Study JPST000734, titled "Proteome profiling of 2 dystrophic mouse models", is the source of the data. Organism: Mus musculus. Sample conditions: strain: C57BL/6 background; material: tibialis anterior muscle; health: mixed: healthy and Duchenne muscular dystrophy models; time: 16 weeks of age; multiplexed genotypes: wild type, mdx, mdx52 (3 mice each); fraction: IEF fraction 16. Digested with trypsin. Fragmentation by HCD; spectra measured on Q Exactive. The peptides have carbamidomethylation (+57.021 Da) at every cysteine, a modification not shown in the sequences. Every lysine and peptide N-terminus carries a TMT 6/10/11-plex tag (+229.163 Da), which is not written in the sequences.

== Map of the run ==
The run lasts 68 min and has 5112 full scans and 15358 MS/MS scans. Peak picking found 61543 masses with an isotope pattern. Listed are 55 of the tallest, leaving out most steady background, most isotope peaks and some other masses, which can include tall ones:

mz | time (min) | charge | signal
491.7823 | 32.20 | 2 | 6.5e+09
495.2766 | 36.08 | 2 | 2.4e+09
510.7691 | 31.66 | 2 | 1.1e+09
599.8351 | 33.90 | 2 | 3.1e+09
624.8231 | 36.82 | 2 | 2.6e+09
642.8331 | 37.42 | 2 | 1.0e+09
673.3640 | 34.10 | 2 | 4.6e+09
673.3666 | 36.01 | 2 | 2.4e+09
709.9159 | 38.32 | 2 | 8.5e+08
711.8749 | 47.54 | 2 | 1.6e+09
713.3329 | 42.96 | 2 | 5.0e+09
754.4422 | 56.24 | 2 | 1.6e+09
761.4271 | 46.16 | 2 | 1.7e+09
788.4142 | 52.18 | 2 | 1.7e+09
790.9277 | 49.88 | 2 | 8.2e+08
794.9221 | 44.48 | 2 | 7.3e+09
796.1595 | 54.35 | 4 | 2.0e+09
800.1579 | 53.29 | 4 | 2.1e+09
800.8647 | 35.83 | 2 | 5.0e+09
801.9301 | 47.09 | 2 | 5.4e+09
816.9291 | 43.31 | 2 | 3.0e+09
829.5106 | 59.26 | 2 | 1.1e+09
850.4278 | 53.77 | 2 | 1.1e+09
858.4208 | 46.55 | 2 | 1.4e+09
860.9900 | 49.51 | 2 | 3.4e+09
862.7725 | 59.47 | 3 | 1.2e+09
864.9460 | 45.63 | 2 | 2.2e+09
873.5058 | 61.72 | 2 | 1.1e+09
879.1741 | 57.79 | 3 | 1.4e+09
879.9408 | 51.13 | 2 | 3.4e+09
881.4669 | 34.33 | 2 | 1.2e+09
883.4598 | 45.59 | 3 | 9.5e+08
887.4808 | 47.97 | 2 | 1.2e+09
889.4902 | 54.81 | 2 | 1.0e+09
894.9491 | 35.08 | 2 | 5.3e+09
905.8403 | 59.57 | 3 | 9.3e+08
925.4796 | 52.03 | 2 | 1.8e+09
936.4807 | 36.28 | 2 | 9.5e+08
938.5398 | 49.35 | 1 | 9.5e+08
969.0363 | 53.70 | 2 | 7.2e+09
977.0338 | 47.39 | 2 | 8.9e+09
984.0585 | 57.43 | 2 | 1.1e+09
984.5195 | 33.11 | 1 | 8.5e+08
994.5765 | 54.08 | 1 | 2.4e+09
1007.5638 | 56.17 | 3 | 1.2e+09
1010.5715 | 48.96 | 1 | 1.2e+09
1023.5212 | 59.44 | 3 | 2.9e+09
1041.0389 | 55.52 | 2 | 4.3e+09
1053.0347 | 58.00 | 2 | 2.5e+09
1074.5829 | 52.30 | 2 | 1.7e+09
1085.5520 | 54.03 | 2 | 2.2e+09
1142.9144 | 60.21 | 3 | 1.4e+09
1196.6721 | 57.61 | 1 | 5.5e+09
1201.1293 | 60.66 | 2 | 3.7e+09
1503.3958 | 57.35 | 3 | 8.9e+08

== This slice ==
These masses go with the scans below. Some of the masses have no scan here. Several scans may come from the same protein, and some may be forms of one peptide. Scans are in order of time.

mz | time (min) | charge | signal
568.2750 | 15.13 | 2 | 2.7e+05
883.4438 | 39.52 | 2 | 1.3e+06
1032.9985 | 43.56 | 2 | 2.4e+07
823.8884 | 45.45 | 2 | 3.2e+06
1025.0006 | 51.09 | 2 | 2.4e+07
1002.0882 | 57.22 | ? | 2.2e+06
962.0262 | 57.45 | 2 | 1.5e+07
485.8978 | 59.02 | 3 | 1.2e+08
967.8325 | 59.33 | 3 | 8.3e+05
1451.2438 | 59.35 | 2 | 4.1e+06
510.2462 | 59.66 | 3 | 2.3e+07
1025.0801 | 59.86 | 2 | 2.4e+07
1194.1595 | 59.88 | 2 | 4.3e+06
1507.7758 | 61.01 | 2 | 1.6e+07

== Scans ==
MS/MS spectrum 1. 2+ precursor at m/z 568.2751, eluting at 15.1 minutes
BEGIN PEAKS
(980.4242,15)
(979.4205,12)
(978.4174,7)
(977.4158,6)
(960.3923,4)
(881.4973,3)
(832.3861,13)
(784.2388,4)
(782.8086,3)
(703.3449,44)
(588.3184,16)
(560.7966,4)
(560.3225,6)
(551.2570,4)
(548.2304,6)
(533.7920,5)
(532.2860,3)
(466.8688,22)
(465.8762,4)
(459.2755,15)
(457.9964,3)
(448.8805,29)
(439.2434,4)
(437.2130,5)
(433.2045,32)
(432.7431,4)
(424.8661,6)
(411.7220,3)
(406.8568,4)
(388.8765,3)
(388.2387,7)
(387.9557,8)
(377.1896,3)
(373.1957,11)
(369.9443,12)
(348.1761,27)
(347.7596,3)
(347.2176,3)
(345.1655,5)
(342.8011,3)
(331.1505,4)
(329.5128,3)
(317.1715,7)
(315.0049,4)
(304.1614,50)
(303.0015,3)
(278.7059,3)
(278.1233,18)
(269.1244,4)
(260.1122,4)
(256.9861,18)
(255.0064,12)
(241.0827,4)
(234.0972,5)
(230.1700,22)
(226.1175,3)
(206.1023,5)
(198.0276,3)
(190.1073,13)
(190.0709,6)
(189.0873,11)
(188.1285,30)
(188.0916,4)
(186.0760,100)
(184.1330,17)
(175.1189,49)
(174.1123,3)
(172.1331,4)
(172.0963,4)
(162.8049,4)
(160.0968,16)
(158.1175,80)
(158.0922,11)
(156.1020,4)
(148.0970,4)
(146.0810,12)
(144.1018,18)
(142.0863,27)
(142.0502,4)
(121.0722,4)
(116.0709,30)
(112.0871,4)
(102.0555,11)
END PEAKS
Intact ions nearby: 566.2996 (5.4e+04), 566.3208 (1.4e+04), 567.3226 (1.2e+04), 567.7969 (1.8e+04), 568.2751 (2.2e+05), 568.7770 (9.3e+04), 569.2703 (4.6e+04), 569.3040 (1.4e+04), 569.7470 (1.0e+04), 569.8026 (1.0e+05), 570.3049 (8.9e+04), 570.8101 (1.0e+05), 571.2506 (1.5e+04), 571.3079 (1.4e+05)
Putative peptide: GTAEDEER
Probability: 98%
Source protein: Carnosine N-methyltransferase (Carnmt1, Q80UY1)
Identified fragments:
y2 304.1614
y1 175.1189
b5 703.3449
y3 433.2045
cleaved tag 230.1700
b4 588.3184
b3 459.2755
b6 832.3861
y1-NH3 158.0922
Imm-E 102.0555
b2 388.2387
a4 560.3225
y4 548.2304
Imm-R-NH3 112.0871

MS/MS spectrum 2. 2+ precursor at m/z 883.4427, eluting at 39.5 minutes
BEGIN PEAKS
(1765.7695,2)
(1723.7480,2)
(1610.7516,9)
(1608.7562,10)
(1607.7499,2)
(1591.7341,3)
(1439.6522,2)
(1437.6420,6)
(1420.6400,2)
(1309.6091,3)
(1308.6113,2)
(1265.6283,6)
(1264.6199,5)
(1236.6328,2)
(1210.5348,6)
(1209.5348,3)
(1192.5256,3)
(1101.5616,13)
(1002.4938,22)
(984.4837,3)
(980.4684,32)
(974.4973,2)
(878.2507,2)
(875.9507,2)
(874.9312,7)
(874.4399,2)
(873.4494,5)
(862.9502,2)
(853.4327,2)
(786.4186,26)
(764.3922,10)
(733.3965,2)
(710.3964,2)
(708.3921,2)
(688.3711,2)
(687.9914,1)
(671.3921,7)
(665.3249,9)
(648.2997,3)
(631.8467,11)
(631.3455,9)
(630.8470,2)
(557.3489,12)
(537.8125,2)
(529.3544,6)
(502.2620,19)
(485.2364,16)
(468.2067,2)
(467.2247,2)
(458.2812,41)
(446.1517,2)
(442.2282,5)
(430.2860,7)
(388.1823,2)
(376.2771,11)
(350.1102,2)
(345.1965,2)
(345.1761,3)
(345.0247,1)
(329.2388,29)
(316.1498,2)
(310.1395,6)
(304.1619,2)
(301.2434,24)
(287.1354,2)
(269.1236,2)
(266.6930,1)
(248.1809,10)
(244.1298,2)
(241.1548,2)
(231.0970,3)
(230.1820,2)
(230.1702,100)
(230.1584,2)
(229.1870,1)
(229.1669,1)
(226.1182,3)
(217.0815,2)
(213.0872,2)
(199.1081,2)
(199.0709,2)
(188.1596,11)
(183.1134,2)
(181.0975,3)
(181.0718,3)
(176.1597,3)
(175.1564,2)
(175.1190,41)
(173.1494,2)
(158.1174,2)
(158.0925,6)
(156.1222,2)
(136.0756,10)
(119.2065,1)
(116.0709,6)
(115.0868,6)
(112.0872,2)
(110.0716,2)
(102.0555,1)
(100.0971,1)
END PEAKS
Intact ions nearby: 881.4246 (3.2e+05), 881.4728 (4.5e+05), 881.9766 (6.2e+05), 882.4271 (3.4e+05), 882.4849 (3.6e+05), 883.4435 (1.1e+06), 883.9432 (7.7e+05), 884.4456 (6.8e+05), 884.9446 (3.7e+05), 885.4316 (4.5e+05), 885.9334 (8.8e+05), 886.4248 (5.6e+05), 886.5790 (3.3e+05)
Putative peptide: VEVNDSEVYPTER
Probability: 99%
Source protein: Rho guanine nucleotide exchange factor 11 (Arhgef11, Q68FM7)
Identified fragments:
cleaved tag 230.1702
b2 458.2812
y1 175.1190
y8 980.4684
b1 329.2388
b5 786.4186
a1 301.2434
b7 1002.4938
y4 502.2620
y4-NH3 485.2364
b8 1101.5616
b3 557.3489
Imm-Y 136.0756
y6 764.3922
y5 665.3249
a2 430.2860
b4 671.3921
precursor-NH3^2 874.9312
y1-NH3 158.0925
b9+i 1265.6283
a3 529.3544
y12 1437.6420
b6 873.4494
b9 1264.6199
y5-NH3 648.2997
b7-H2O 984.4837
internal PT-H2O 181.0975
internal TE 231.0970
y10 1209.5348
a7 974.4973
y3-NH3 388.1823
y2 304.1619
Imm-R-NH3 112.0872
internal PT 199.1081
internal NDSE 446.1517
internal TE-H2O 213.0872
y11 1308.6113
a9 1236.6328
internal SEV 316.1498
precursor-H2O^2 874.4399
internal SE 217.0815
y2-NH3 287.1354
internal SE-H2O 199.0709
Imm-E 102.0555

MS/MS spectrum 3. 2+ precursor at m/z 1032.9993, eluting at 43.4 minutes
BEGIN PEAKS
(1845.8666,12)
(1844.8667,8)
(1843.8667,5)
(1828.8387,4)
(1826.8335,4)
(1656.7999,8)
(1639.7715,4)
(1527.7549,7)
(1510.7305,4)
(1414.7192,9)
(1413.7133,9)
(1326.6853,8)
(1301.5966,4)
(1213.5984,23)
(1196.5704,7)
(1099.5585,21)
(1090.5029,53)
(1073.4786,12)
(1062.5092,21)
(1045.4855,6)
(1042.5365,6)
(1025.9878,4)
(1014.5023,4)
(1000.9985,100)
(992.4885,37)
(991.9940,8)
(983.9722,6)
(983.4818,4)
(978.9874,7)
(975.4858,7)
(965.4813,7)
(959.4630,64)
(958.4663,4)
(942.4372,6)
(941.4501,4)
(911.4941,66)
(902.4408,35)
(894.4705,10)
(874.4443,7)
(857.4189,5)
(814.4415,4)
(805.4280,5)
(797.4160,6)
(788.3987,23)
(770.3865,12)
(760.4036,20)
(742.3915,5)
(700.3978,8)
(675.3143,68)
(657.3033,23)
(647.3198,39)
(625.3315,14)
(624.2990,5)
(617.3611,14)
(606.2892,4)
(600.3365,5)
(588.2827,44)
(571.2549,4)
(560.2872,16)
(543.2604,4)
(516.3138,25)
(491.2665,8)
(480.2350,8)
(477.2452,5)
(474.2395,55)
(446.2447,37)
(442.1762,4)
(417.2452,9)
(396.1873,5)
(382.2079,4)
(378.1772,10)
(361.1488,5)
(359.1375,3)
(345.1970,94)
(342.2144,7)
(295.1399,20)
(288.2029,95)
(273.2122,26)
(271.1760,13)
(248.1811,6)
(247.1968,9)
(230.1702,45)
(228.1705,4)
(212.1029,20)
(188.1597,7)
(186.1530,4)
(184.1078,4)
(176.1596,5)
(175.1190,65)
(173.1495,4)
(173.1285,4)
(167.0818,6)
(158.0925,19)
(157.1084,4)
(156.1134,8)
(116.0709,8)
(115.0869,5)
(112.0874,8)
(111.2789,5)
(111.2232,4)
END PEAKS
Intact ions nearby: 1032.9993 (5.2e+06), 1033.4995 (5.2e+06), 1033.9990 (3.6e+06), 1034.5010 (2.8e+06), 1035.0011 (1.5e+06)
Putative peptide: DENSINGMPNM[Oxidation]TVELR
Probability: 99%
Source protein: Glycogen debranching enzyme (Agl, F8VPN4)
Identified fragments:
precursor-CH4SO^2 1000.9985
y2 288.2029
b1 345.1970
b4 675.3143
y8-CH4SO 911.4941
y1 175.1190
b7 959.4630
b2 474.2395
b8 1090.5029
cleaved tag 230.1702
b3 588.2827
a4 647.3198
a2 446.2447
b6 902.4408
y4 516.3138
b5 788.3987
b4-H2O 657.3033
y11-CH4SO 1213.5984
a8 1062.5092
y10-CH4SO 1099.5585
a5 760.4036
internal PN 212.1029
y1-NH3 158.0925
a3 560.2872
y5 617.3611
y2-NH3 271.1760
b5-H2O 770.3865
b8-NH3 1073.4786
y13-CH4SO+i 1414.7192
y13-CH4SO 1413.7133
y3 417.2452
y12-CH4SO 1326.6853
y6-CH4SO 700.3978
Imm-R-NH3 112.0874
y15-CH4SO 1656.7999
y8 975.4858
a6 874.4443
y14-CH4SO 1527.7549
y9-CH4SO 1042.5365
b7-NH3 942.4372
y5-NH3 600.3365
internal PN-CO 184.1078
b10 1301.5966
y1-H2O 157.1084
b7-H2O 941.4501
y8-NH3 958.4663
b3-NH3 571.2549
y7-CH4SO 814.4415
internal PNM[Oxidation] 359.1375

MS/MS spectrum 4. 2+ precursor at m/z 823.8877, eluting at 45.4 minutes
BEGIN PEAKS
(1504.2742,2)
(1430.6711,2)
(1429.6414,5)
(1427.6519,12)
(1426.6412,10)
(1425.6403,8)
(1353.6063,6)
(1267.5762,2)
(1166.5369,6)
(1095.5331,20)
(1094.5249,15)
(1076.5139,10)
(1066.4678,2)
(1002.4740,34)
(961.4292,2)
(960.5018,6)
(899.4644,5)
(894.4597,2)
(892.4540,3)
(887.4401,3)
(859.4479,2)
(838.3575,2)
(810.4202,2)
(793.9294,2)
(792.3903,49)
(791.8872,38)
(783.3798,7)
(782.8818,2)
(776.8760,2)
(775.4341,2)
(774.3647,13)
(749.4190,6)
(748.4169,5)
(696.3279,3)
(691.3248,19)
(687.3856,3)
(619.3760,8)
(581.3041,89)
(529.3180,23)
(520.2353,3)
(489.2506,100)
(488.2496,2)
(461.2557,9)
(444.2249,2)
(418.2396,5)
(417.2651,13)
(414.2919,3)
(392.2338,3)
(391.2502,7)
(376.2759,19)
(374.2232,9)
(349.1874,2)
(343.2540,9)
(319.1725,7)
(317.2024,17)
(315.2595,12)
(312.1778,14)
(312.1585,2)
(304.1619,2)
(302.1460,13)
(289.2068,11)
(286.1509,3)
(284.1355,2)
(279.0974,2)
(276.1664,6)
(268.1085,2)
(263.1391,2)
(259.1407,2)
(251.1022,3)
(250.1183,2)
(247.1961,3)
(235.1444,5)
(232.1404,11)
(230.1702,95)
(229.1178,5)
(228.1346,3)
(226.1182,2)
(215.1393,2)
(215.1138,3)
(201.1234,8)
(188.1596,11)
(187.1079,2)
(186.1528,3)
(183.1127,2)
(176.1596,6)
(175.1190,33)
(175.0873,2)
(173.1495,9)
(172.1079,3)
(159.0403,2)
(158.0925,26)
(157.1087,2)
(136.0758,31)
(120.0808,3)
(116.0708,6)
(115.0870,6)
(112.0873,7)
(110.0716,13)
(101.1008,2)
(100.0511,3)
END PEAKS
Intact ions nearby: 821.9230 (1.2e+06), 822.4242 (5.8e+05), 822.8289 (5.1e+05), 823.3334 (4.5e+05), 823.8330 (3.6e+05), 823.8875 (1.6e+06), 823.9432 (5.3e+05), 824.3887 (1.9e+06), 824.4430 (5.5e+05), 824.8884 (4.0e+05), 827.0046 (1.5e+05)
Putative peptide: SGDW[Oxidation]M[Oxidation]IDYVSGR
Probability: 90%
Source protein: Glycogen debranching enzyme (Agl, F8VPN4)
Identified fragments:
b3 489.2506
cleaved tag 230.1702
y5 581.3041
y7-NH3 792.3903
precursor-CH4SO^2 791.8872
b7-CH4SO 1002.4740
y1 175.1190
Imm-Y 136.0758
y1-NH3 158.0925
y9-CH4SO+i 1095.5331
b4 691.3248
b1 317.2024
y9-CH4SO 1094.5249
b5-CH4SO 774.3647
y3-NH3 302.1460
a1 289.2068
y2 232.1404
b2 374.2232
a3 461.2557
internal ID-CO 201.1234
y3 319.1725
Imm-R-NH3 112.0873
internal ID 229.1178
y4 418.2396
internal YV-CO 235.1444
y6 696.3279
b6-CH4SO 887.4401
y2-NH3 215.1138
y8-CH4SO 892.4540
internal DY-CO 251.1022
y1-H2O 157.1087
b5 838.3575
internal VS 187.1079
b7 1066.4678
internal YV 263.1391
internal DY 279.0974

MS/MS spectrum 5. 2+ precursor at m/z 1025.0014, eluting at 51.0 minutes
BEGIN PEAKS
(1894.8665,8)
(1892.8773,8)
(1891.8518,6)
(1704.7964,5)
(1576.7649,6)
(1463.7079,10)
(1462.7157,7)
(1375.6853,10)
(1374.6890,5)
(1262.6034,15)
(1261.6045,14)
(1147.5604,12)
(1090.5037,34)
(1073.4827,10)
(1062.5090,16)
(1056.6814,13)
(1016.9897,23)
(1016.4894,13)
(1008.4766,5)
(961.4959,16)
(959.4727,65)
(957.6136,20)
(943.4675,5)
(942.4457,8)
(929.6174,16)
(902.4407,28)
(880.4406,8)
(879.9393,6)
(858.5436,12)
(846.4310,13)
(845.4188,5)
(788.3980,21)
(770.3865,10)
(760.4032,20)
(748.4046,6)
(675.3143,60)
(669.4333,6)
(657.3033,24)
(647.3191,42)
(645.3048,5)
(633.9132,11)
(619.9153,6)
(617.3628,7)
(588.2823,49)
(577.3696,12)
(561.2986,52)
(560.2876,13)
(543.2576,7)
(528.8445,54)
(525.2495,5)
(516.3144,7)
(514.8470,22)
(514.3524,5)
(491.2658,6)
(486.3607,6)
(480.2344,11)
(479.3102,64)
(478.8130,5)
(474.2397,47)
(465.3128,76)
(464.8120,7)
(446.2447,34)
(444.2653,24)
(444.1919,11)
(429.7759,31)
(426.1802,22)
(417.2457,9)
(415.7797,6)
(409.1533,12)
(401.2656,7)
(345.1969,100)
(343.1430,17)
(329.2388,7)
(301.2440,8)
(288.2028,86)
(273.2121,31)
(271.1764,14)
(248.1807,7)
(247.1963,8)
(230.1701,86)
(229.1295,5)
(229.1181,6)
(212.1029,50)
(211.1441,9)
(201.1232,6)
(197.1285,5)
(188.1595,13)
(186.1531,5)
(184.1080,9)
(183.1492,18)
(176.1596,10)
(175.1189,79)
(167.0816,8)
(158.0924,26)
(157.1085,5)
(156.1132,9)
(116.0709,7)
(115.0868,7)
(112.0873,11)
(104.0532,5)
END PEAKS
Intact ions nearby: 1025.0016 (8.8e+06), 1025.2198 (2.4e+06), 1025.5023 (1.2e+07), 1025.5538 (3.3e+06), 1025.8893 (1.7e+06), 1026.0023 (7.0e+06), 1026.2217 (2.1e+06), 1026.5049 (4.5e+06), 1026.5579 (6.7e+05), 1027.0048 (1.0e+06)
Relative to scan 3, this peptide measures about 16.00 Da lighter. Shared peaks include scan 3's b5, b6, b8, y1, y2, y3, y4 and y5.
Putative peptide: DENSINGMPNMTVELR
Probability: 99%
Source protein: Glycogen debranching enzyme (Agl, F8VPN4)
Identified fragments:
b1 345.1969
y2 288.2028
cleaved tag 230.1701
y1 175.1189
b4 675.3143
internal PN 212.1029
b3 588.2823
b2 474.2397
a4 647.3191
a2 446.2447
b8 1090.5037
b6 902.4407
y1-NH3 158.0924
b4-H2O 657.3033
precursor-NH3^2+i 1016.9897
b5 788.3980
a5 760.4032
internal MPN 343.1430
a8 1062.5090
y11+i 1262.6034
y2-NH3 271.1764
y11 1261.6045
precursor-NH3^2 1016.4894
a3 560.2876
y10 1147.5604
internal PNMT 444.1919
Imm-R-NH3 112.0873
b5-H2O 770.3865
b8-NH3 1073.4827
internal PN-CO 184.1080
y3 417.2457
internal PNMTV 543.2576
y5 617.3628
y4 516.3144
y6 748.4046
internal SI 201.1232
internal VE 229.1181
y12 1374.6890
Imm-M 104.0532
y1-H2O 157.1085
y15 1704.7964
y7-NH3 845.4188

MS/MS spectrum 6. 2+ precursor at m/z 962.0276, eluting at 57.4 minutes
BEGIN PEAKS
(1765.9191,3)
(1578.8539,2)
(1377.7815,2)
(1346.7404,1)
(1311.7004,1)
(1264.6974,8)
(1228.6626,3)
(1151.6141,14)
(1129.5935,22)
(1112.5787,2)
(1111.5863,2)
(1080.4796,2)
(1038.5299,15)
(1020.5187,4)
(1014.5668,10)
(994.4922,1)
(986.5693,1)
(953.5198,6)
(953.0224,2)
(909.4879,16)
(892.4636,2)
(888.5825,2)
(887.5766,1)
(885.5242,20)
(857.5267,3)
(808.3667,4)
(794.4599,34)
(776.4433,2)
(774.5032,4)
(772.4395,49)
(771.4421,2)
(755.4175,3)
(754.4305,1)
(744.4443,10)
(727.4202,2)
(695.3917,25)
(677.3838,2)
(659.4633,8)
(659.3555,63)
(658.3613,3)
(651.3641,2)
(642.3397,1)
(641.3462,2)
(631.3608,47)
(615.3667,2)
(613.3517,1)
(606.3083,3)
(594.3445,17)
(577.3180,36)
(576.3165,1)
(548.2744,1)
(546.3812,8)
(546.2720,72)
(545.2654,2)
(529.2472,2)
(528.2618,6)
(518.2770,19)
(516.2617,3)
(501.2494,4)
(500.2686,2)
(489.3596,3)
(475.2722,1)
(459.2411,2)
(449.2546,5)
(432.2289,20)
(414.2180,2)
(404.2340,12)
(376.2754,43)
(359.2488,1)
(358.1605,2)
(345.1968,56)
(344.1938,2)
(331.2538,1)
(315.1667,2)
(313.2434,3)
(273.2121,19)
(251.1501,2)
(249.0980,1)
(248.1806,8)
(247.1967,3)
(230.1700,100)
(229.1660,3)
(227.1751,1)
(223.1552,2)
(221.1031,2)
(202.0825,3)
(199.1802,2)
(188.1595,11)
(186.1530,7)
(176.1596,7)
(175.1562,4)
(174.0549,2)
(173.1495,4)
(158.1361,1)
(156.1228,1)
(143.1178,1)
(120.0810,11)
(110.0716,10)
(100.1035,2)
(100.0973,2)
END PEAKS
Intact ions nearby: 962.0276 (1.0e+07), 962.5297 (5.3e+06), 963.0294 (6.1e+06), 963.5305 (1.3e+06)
Putative peptide: DSNLLLEDVTW[Dioxidation]K
Probability: 90%
Source protein: Pyruvate dehydrogenase phosphatase regulatory subunit, mitochondrial (Pdpr, Q7TSQ8)
Identified fragments:
cleaved tag 230.1700
b3 546.2720
b4 659.3555
b1 345.1968
b5 772.4395
a4 631.3608
y1 376.2754
y2-NH3 577.3180
y4 794.4599
y3 695.3917
b8 1129.5935
b6 885.5242
b2 432.2289
a3 518.2770
y2 594.3445
y5 909.4879
y6 1038.5299
y7 1151.6141
a2 404.2340
a5 744.4443
b7 1014.5668
y8 1264.6974
b3-H2O 528.2618
precursor-NH3^2 953.5198
y6-H2O 1020.5187
b9 1228.6626
internal SN 202.0825
b5-NH3 755.4175
a6 857.5267
b2-H2O 414.2180
internal SNL 315.1667
b4-H2O 641.3462
precursor-H2O^2 953.0224
y9 1377.7815
y11 1578.8539
internal LED 358.1605
y4-H2O 776.4433
internal LL-CO 199.1802
y5-NH3 892.4636
b3-NH3 529.2472
y3-H2O 677.3838
b8-H2O 1111.5863
b10-H2O 1311.7004
b5-H2O 754.4305
y1-NH3 359.2488
a7 986.5693
internal LL 227.1751
y7^2 576.3165

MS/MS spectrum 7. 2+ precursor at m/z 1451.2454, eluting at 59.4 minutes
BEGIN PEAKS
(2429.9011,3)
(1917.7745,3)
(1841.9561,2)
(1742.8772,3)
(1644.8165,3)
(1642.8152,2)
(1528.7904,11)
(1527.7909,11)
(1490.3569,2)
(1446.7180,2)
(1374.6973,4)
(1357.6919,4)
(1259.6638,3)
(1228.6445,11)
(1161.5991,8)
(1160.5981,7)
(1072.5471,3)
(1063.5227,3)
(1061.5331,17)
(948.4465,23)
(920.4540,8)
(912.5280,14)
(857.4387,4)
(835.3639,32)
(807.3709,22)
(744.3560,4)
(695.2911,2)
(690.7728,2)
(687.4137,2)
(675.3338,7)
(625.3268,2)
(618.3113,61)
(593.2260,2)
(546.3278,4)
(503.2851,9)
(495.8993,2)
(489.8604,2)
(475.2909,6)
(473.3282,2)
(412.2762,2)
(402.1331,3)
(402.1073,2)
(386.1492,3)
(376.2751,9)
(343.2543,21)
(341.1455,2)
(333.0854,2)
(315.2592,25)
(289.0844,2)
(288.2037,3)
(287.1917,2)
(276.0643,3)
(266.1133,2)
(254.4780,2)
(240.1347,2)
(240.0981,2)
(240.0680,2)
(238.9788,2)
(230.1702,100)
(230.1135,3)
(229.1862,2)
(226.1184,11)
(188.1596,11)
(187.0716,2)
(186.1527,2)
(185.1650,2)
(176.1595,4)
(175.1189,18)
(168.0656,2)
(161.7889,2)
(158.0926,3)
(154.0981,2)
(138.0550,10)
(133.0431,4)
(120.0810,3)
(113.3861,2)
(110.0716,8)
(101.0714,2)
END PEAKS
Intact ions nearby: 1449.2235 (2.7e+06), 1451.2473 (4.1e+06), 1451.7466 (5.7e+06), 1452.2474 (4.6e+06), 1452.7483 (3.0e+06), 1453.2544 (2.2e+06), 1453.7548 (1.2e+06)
Putative peptide: ICDGCIIVVDAVEGVCPQTQAVLR
Probability: 99%
Source protein: Elongation factor-like GTPase 1 (Efl1, Q8C0D5)
Identified fragments:
cleaved tag 230.1702
b3 618.3113
b5 835.3639
a1 315.2592
b6 948.4465
a5 807.3709
b1 343.2543
y1 175.1189
b7 1061.5331
y8 912.5280
y14+i 1528.7904
y11 1228.6445
y14 1527.7909
internal PQ 226.1184
b2 503.2851
a6 920.4540
b8+i 1161.5991
b4 675.3338
b8 1160.5981
a2 475.2909
Imm-C(cam) 133.0431
b10 1374.6973
y12 1357.6919
internal CD 276.0643
y9 1072.5471
y2 288.2037
y1-NH3 158.0926
b9 1259.6638
internal QT 230.1135
internal CPQ 386.1492
y15 1642.8152
Imm-Q 101.0714
y6 687.4137
internal PQTQAV 625.3268
internal DA 187.0716
internal CDG 333.0854

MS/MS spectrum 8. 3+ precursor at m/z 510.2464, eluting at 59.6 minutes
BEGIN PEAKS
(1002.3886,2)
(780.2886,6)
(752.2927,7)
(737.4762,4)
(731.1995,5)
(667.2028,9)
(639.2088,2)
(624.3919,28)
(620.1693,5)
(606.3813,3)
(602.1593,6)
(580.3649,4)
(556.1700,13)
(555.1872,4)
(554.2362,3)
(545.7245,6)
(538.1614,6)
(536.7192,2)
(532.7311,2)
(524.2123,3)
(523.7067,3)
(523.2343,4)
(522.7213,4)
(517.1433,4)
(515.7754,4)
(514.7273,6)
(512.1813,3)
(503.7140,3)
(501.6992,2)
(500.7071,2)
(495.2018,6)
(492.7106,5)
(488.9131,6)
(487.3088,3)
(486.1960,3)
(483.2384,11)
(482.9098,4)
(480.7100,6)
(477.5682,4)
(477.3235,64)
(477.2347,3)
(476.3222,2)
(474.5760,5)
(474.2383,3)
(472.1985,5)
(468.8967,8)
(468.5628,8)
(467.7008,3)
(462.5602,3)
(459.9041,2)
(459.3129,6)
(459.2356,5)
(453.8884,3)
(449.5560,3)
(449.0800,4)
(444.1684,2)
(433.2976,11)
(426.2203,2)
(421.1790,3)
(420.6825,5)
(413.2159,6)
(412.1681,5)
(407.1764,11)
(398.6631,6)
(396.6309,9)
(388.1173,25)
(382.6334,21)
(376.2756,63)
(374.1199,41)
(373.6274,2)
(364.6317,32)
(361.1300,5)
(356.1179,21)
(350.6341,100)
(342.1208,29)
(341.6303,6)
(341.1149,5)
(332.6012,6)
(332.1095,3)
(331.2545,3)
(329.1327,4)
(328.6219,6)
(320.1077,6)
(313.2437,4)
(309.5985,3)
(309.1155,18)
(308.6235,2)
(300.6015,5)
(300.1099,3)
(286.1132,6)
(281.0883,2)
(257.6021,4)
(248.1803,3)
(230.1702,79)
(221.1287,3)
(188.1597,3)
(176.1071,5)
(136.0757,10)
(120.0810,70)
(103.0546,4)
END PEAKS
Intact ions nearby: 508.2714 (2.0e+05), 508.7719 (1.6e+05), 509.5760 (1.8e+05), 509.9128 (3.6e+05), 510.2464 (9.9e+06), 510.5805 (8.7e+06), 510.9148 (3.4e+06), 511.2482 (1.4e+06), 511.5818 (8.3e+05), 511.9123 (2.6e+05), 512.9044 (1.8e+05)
Putative peptide: unknown

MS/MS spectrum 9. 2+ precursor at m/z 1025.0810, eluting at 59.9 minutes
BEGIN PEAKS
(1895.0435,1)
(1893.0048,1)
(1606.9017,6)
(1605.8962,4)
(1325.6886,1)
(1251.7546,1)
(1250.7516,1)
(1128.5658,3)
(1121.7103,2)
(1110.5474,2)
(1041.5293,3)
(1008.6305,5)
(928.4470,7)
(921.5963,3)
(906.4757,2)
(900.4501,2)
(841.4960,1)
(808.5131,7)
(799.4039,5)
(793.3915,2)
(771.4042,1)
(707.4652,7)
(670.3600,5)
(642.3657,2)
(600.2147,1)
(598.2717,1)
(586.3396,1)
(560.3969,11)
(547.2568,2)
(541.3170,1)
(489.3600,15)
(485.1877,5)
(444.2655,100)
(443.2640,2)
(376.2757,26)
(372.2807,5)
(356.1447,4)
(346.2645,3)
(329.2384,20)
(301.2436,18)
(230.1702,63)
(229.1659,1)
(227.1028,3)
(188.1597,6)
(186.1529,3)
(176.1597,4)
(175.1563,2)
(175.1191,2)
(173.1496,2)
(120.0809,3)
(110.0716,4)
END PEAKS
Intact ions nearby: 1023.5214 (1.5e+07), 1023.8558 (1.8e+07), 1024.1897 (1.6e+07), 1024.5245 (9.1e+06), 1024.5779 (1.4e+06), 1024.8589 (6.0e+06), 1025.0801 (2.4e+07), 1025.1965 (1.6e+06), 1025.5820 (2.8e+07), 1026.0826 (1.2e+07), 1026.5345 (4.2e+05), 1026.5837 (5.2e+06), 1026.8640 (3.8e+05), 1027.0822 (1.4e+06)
Putative peptide: VDPEEELSLTFALK
Probability: 99%
Source protein: Tripeptidyl-peptidase 1 (Tpp1, O89023)
Identified fragments:
b2 444.2655
cleaved tag 230.1702
y1 376.2757
b1 329.2384
a1 301.2436
y2 489.3600
y3 560.3969
b6 928.4470
y5 808.5131
y4 707.4652
y12+i 1606.9017
y7 1008.6305
b4 670.3600
b5 799.4039
internal PEEE 485.1877
internal PEE 356.1447
y12 1605.8962
b7 1041.5293
internal PE 227.1028
y6 921.5963
Imm-F 120.0809
b8 1128.5658
a4 642.3657
y8 1121.7103
b8-H2O 1110.5474
a6 900.4501
internal PEEEL 598.2717
a5 771.4042
y9+i 1251.7546
b3 541.3170
y9 1250.7516

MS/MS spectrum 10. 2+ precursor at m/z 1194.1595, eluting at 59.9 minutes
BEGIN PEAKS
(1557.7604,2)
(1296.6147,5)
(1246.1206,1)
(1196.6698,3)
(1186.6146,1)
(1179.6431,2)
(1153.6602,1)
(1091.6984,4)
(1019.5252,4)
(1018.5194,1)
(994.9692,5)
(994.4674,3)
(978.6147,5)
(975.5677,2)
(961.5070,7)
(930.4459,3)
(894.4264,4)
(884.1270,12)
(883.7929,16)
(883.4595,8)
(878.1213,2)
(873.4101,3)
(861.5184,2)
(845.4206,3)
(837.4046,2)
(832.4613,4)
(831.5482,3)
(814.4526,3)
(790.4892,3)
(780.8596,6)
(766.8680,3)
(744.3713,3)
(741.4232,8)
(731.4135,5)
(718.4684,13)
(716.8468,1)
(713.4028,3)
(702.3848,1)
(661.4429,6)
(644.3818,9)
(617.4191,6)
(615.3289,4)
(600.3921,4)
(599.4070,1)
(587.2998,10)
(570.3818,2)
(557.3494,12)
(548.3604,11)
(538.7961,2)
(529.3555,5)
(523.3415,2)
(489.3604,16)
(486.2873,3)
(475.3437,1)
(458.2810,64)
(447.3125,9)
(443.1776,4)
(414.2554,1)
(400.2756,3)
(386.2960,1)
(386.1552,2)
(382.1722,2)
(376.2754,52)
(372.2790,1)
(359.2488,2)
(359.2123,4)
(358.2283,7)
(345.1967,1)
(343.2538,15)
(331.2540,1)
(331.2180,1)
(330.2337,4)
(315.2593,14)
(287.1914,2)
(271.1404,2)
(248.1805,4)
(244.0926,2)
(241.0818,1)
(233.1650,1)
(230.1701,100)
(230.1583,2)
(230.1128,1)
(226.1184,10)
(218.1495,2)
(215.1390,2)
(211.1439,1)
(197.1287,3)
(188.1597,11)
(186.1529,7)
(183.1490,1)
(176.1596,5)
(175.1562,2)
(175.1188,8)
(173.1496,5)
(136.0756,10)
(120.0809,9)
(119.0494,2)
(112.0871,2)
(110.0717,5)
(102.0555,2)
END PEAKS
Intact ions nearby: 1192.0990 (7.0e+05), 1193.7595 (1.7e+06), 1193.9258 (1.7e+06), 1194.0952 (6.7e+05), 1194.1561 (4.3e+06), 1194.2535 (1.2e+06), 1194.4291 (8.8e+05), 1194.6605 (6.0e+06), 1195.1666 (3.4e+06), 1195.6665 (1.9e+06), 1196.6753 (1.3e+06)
Putative peptide: IDVSSTEGYDLFITQLK
Probability: 99%
Source protein: Dual E2 ubiquitin-conjugating enzyme/E3 ubiquitin-protein ligase BIRC6 (Birc6, O88738)
Identified fragments:
cleaved tag 230.1701
b2 458.2810
y1 376.2754
y2 489.3604
b1 343.2538
a1 315.2593
y4 718.4684
b3 557.3494
Imm-Y 136.0756
Imm-F 120.0809
b4 644.3818
b7 961.5070
y3 617.4191
b10 1296.6147
y6 978.6147
b5 731.4135
a3 529.3555
y7 1091.6984
y3-NH3 600.3921
b6 832.4613
b6-H2O 814.4526
y5 831.5482
internal IT-H2O 197.1287
b5-H2O 713.4028
Imm-E 102.0555
internal IT 215.1390
y1-NH3 359.2488
b8 1018.5194
internal TQ 230.1128
y3-H2O 599.4070

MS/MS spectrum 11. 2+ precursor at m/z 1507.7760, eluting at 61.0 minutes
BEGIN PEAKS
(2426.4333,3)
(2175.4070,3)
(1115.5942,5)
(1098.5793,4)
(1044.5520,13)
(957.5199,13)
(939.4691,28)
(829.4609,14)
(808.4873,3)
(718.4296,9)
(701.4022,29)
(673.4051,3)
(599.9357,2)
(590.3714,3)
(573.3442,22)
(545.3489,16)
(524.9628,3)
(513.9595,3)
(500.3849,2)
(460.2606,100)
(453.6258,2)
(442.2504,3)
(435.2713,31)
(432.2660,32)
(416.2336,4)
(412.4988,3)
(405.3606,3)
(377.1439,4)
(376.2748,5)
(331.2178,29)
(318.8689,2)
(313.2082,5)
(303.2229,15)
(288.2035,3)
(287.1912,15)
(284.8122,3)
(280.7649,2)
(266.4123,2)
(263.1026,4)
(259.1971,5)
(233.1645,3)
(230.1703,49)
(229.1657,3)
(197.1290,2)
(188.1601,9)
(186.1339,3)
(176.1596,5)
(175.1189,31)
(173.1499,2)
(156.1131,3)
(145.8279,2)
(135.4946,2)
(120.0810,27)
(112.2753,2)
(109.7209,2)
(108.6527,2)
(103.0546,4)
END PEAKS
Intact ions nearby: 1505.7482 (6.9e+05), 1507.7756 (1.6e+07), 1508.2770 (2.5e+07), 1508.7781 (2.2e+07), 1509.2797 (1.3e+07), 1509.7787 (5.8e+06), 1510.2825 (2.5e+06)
Putative peptide: TEIQQQSALSLLNGTFDFQNDFLR
Probability: 99%
Source protein: Signal recognition particle receptor subunit alpha (Srpra, Q9DBG7)
Identified fragments:
b2 460.2606
cleaved tag 230.1703
a2 432.2660
y1 175.1189
y3 435.2713
b1 331.2178
b4 701.4022
y7 939.4691
Imm-F 120.0810
b3 573.3442
a3 545.3489
a1 303.2229
b5 829.4609
b7 1044.5520
b6 957.5199
b8 1115.5942
internal FD 263.1026
internal NDF 377.1439
a4 673.4051
b2-H2O 442.2504
y2 288.2035

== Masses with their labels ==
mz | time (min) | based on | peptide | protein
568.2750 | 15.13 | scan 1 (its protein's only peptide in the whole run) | GTAEDEER | Carnmt1 (rests on one peptide)
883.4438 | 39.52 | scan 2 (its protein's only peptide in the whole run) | VEVNDSEVYPTER | Arhgef11 (rests on one peptide)
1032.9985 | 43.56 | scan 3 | DENSINGMPNM[Oxidation]TVELR | Agl
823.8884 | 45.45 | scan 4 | SGDW[Oxidation]M[Oxidation]IDYVSGR | Agl
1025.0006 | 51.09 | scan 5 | DENSINGMPNMTVELR | Agl
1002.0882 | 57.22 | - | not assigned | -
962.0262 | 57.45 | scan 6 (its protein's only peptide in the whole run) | DSNLLLEDVTW[Dioxidation]K | Pdpr (rests on one peptide)
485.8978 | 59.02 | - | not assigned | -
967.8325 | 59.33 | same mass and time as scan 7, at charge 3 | ICDGCIIVVDAVEGVCPQTQAVLR | Efl1
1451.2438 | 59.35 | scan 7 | ICDGCIIVVDAVEGVCPQTQAVLR | Efl1
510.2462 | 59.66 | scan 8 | not assigned | -
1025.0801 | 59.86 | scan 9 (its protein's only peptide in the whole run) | VDPEEELSLTFALK | Tpp1 (rests on one peptide)
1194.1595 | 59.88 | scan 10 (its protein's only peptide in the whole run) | IDVSSTEGYDLFITQLK | Birc6 (rests on one peptide)
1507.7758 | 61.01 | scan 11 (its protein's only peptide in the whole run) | TEIQQQSALSLLNGTFDFQNDFLR | Srpra (rests on one peptide)

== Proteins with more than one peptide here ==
- Scans 3, 4 and 5: 2 peptides of Glycogen debranching enzyme (Agl, F8VPN4). These scans cover residues 792-807 and 962-973 of its 1532 residues.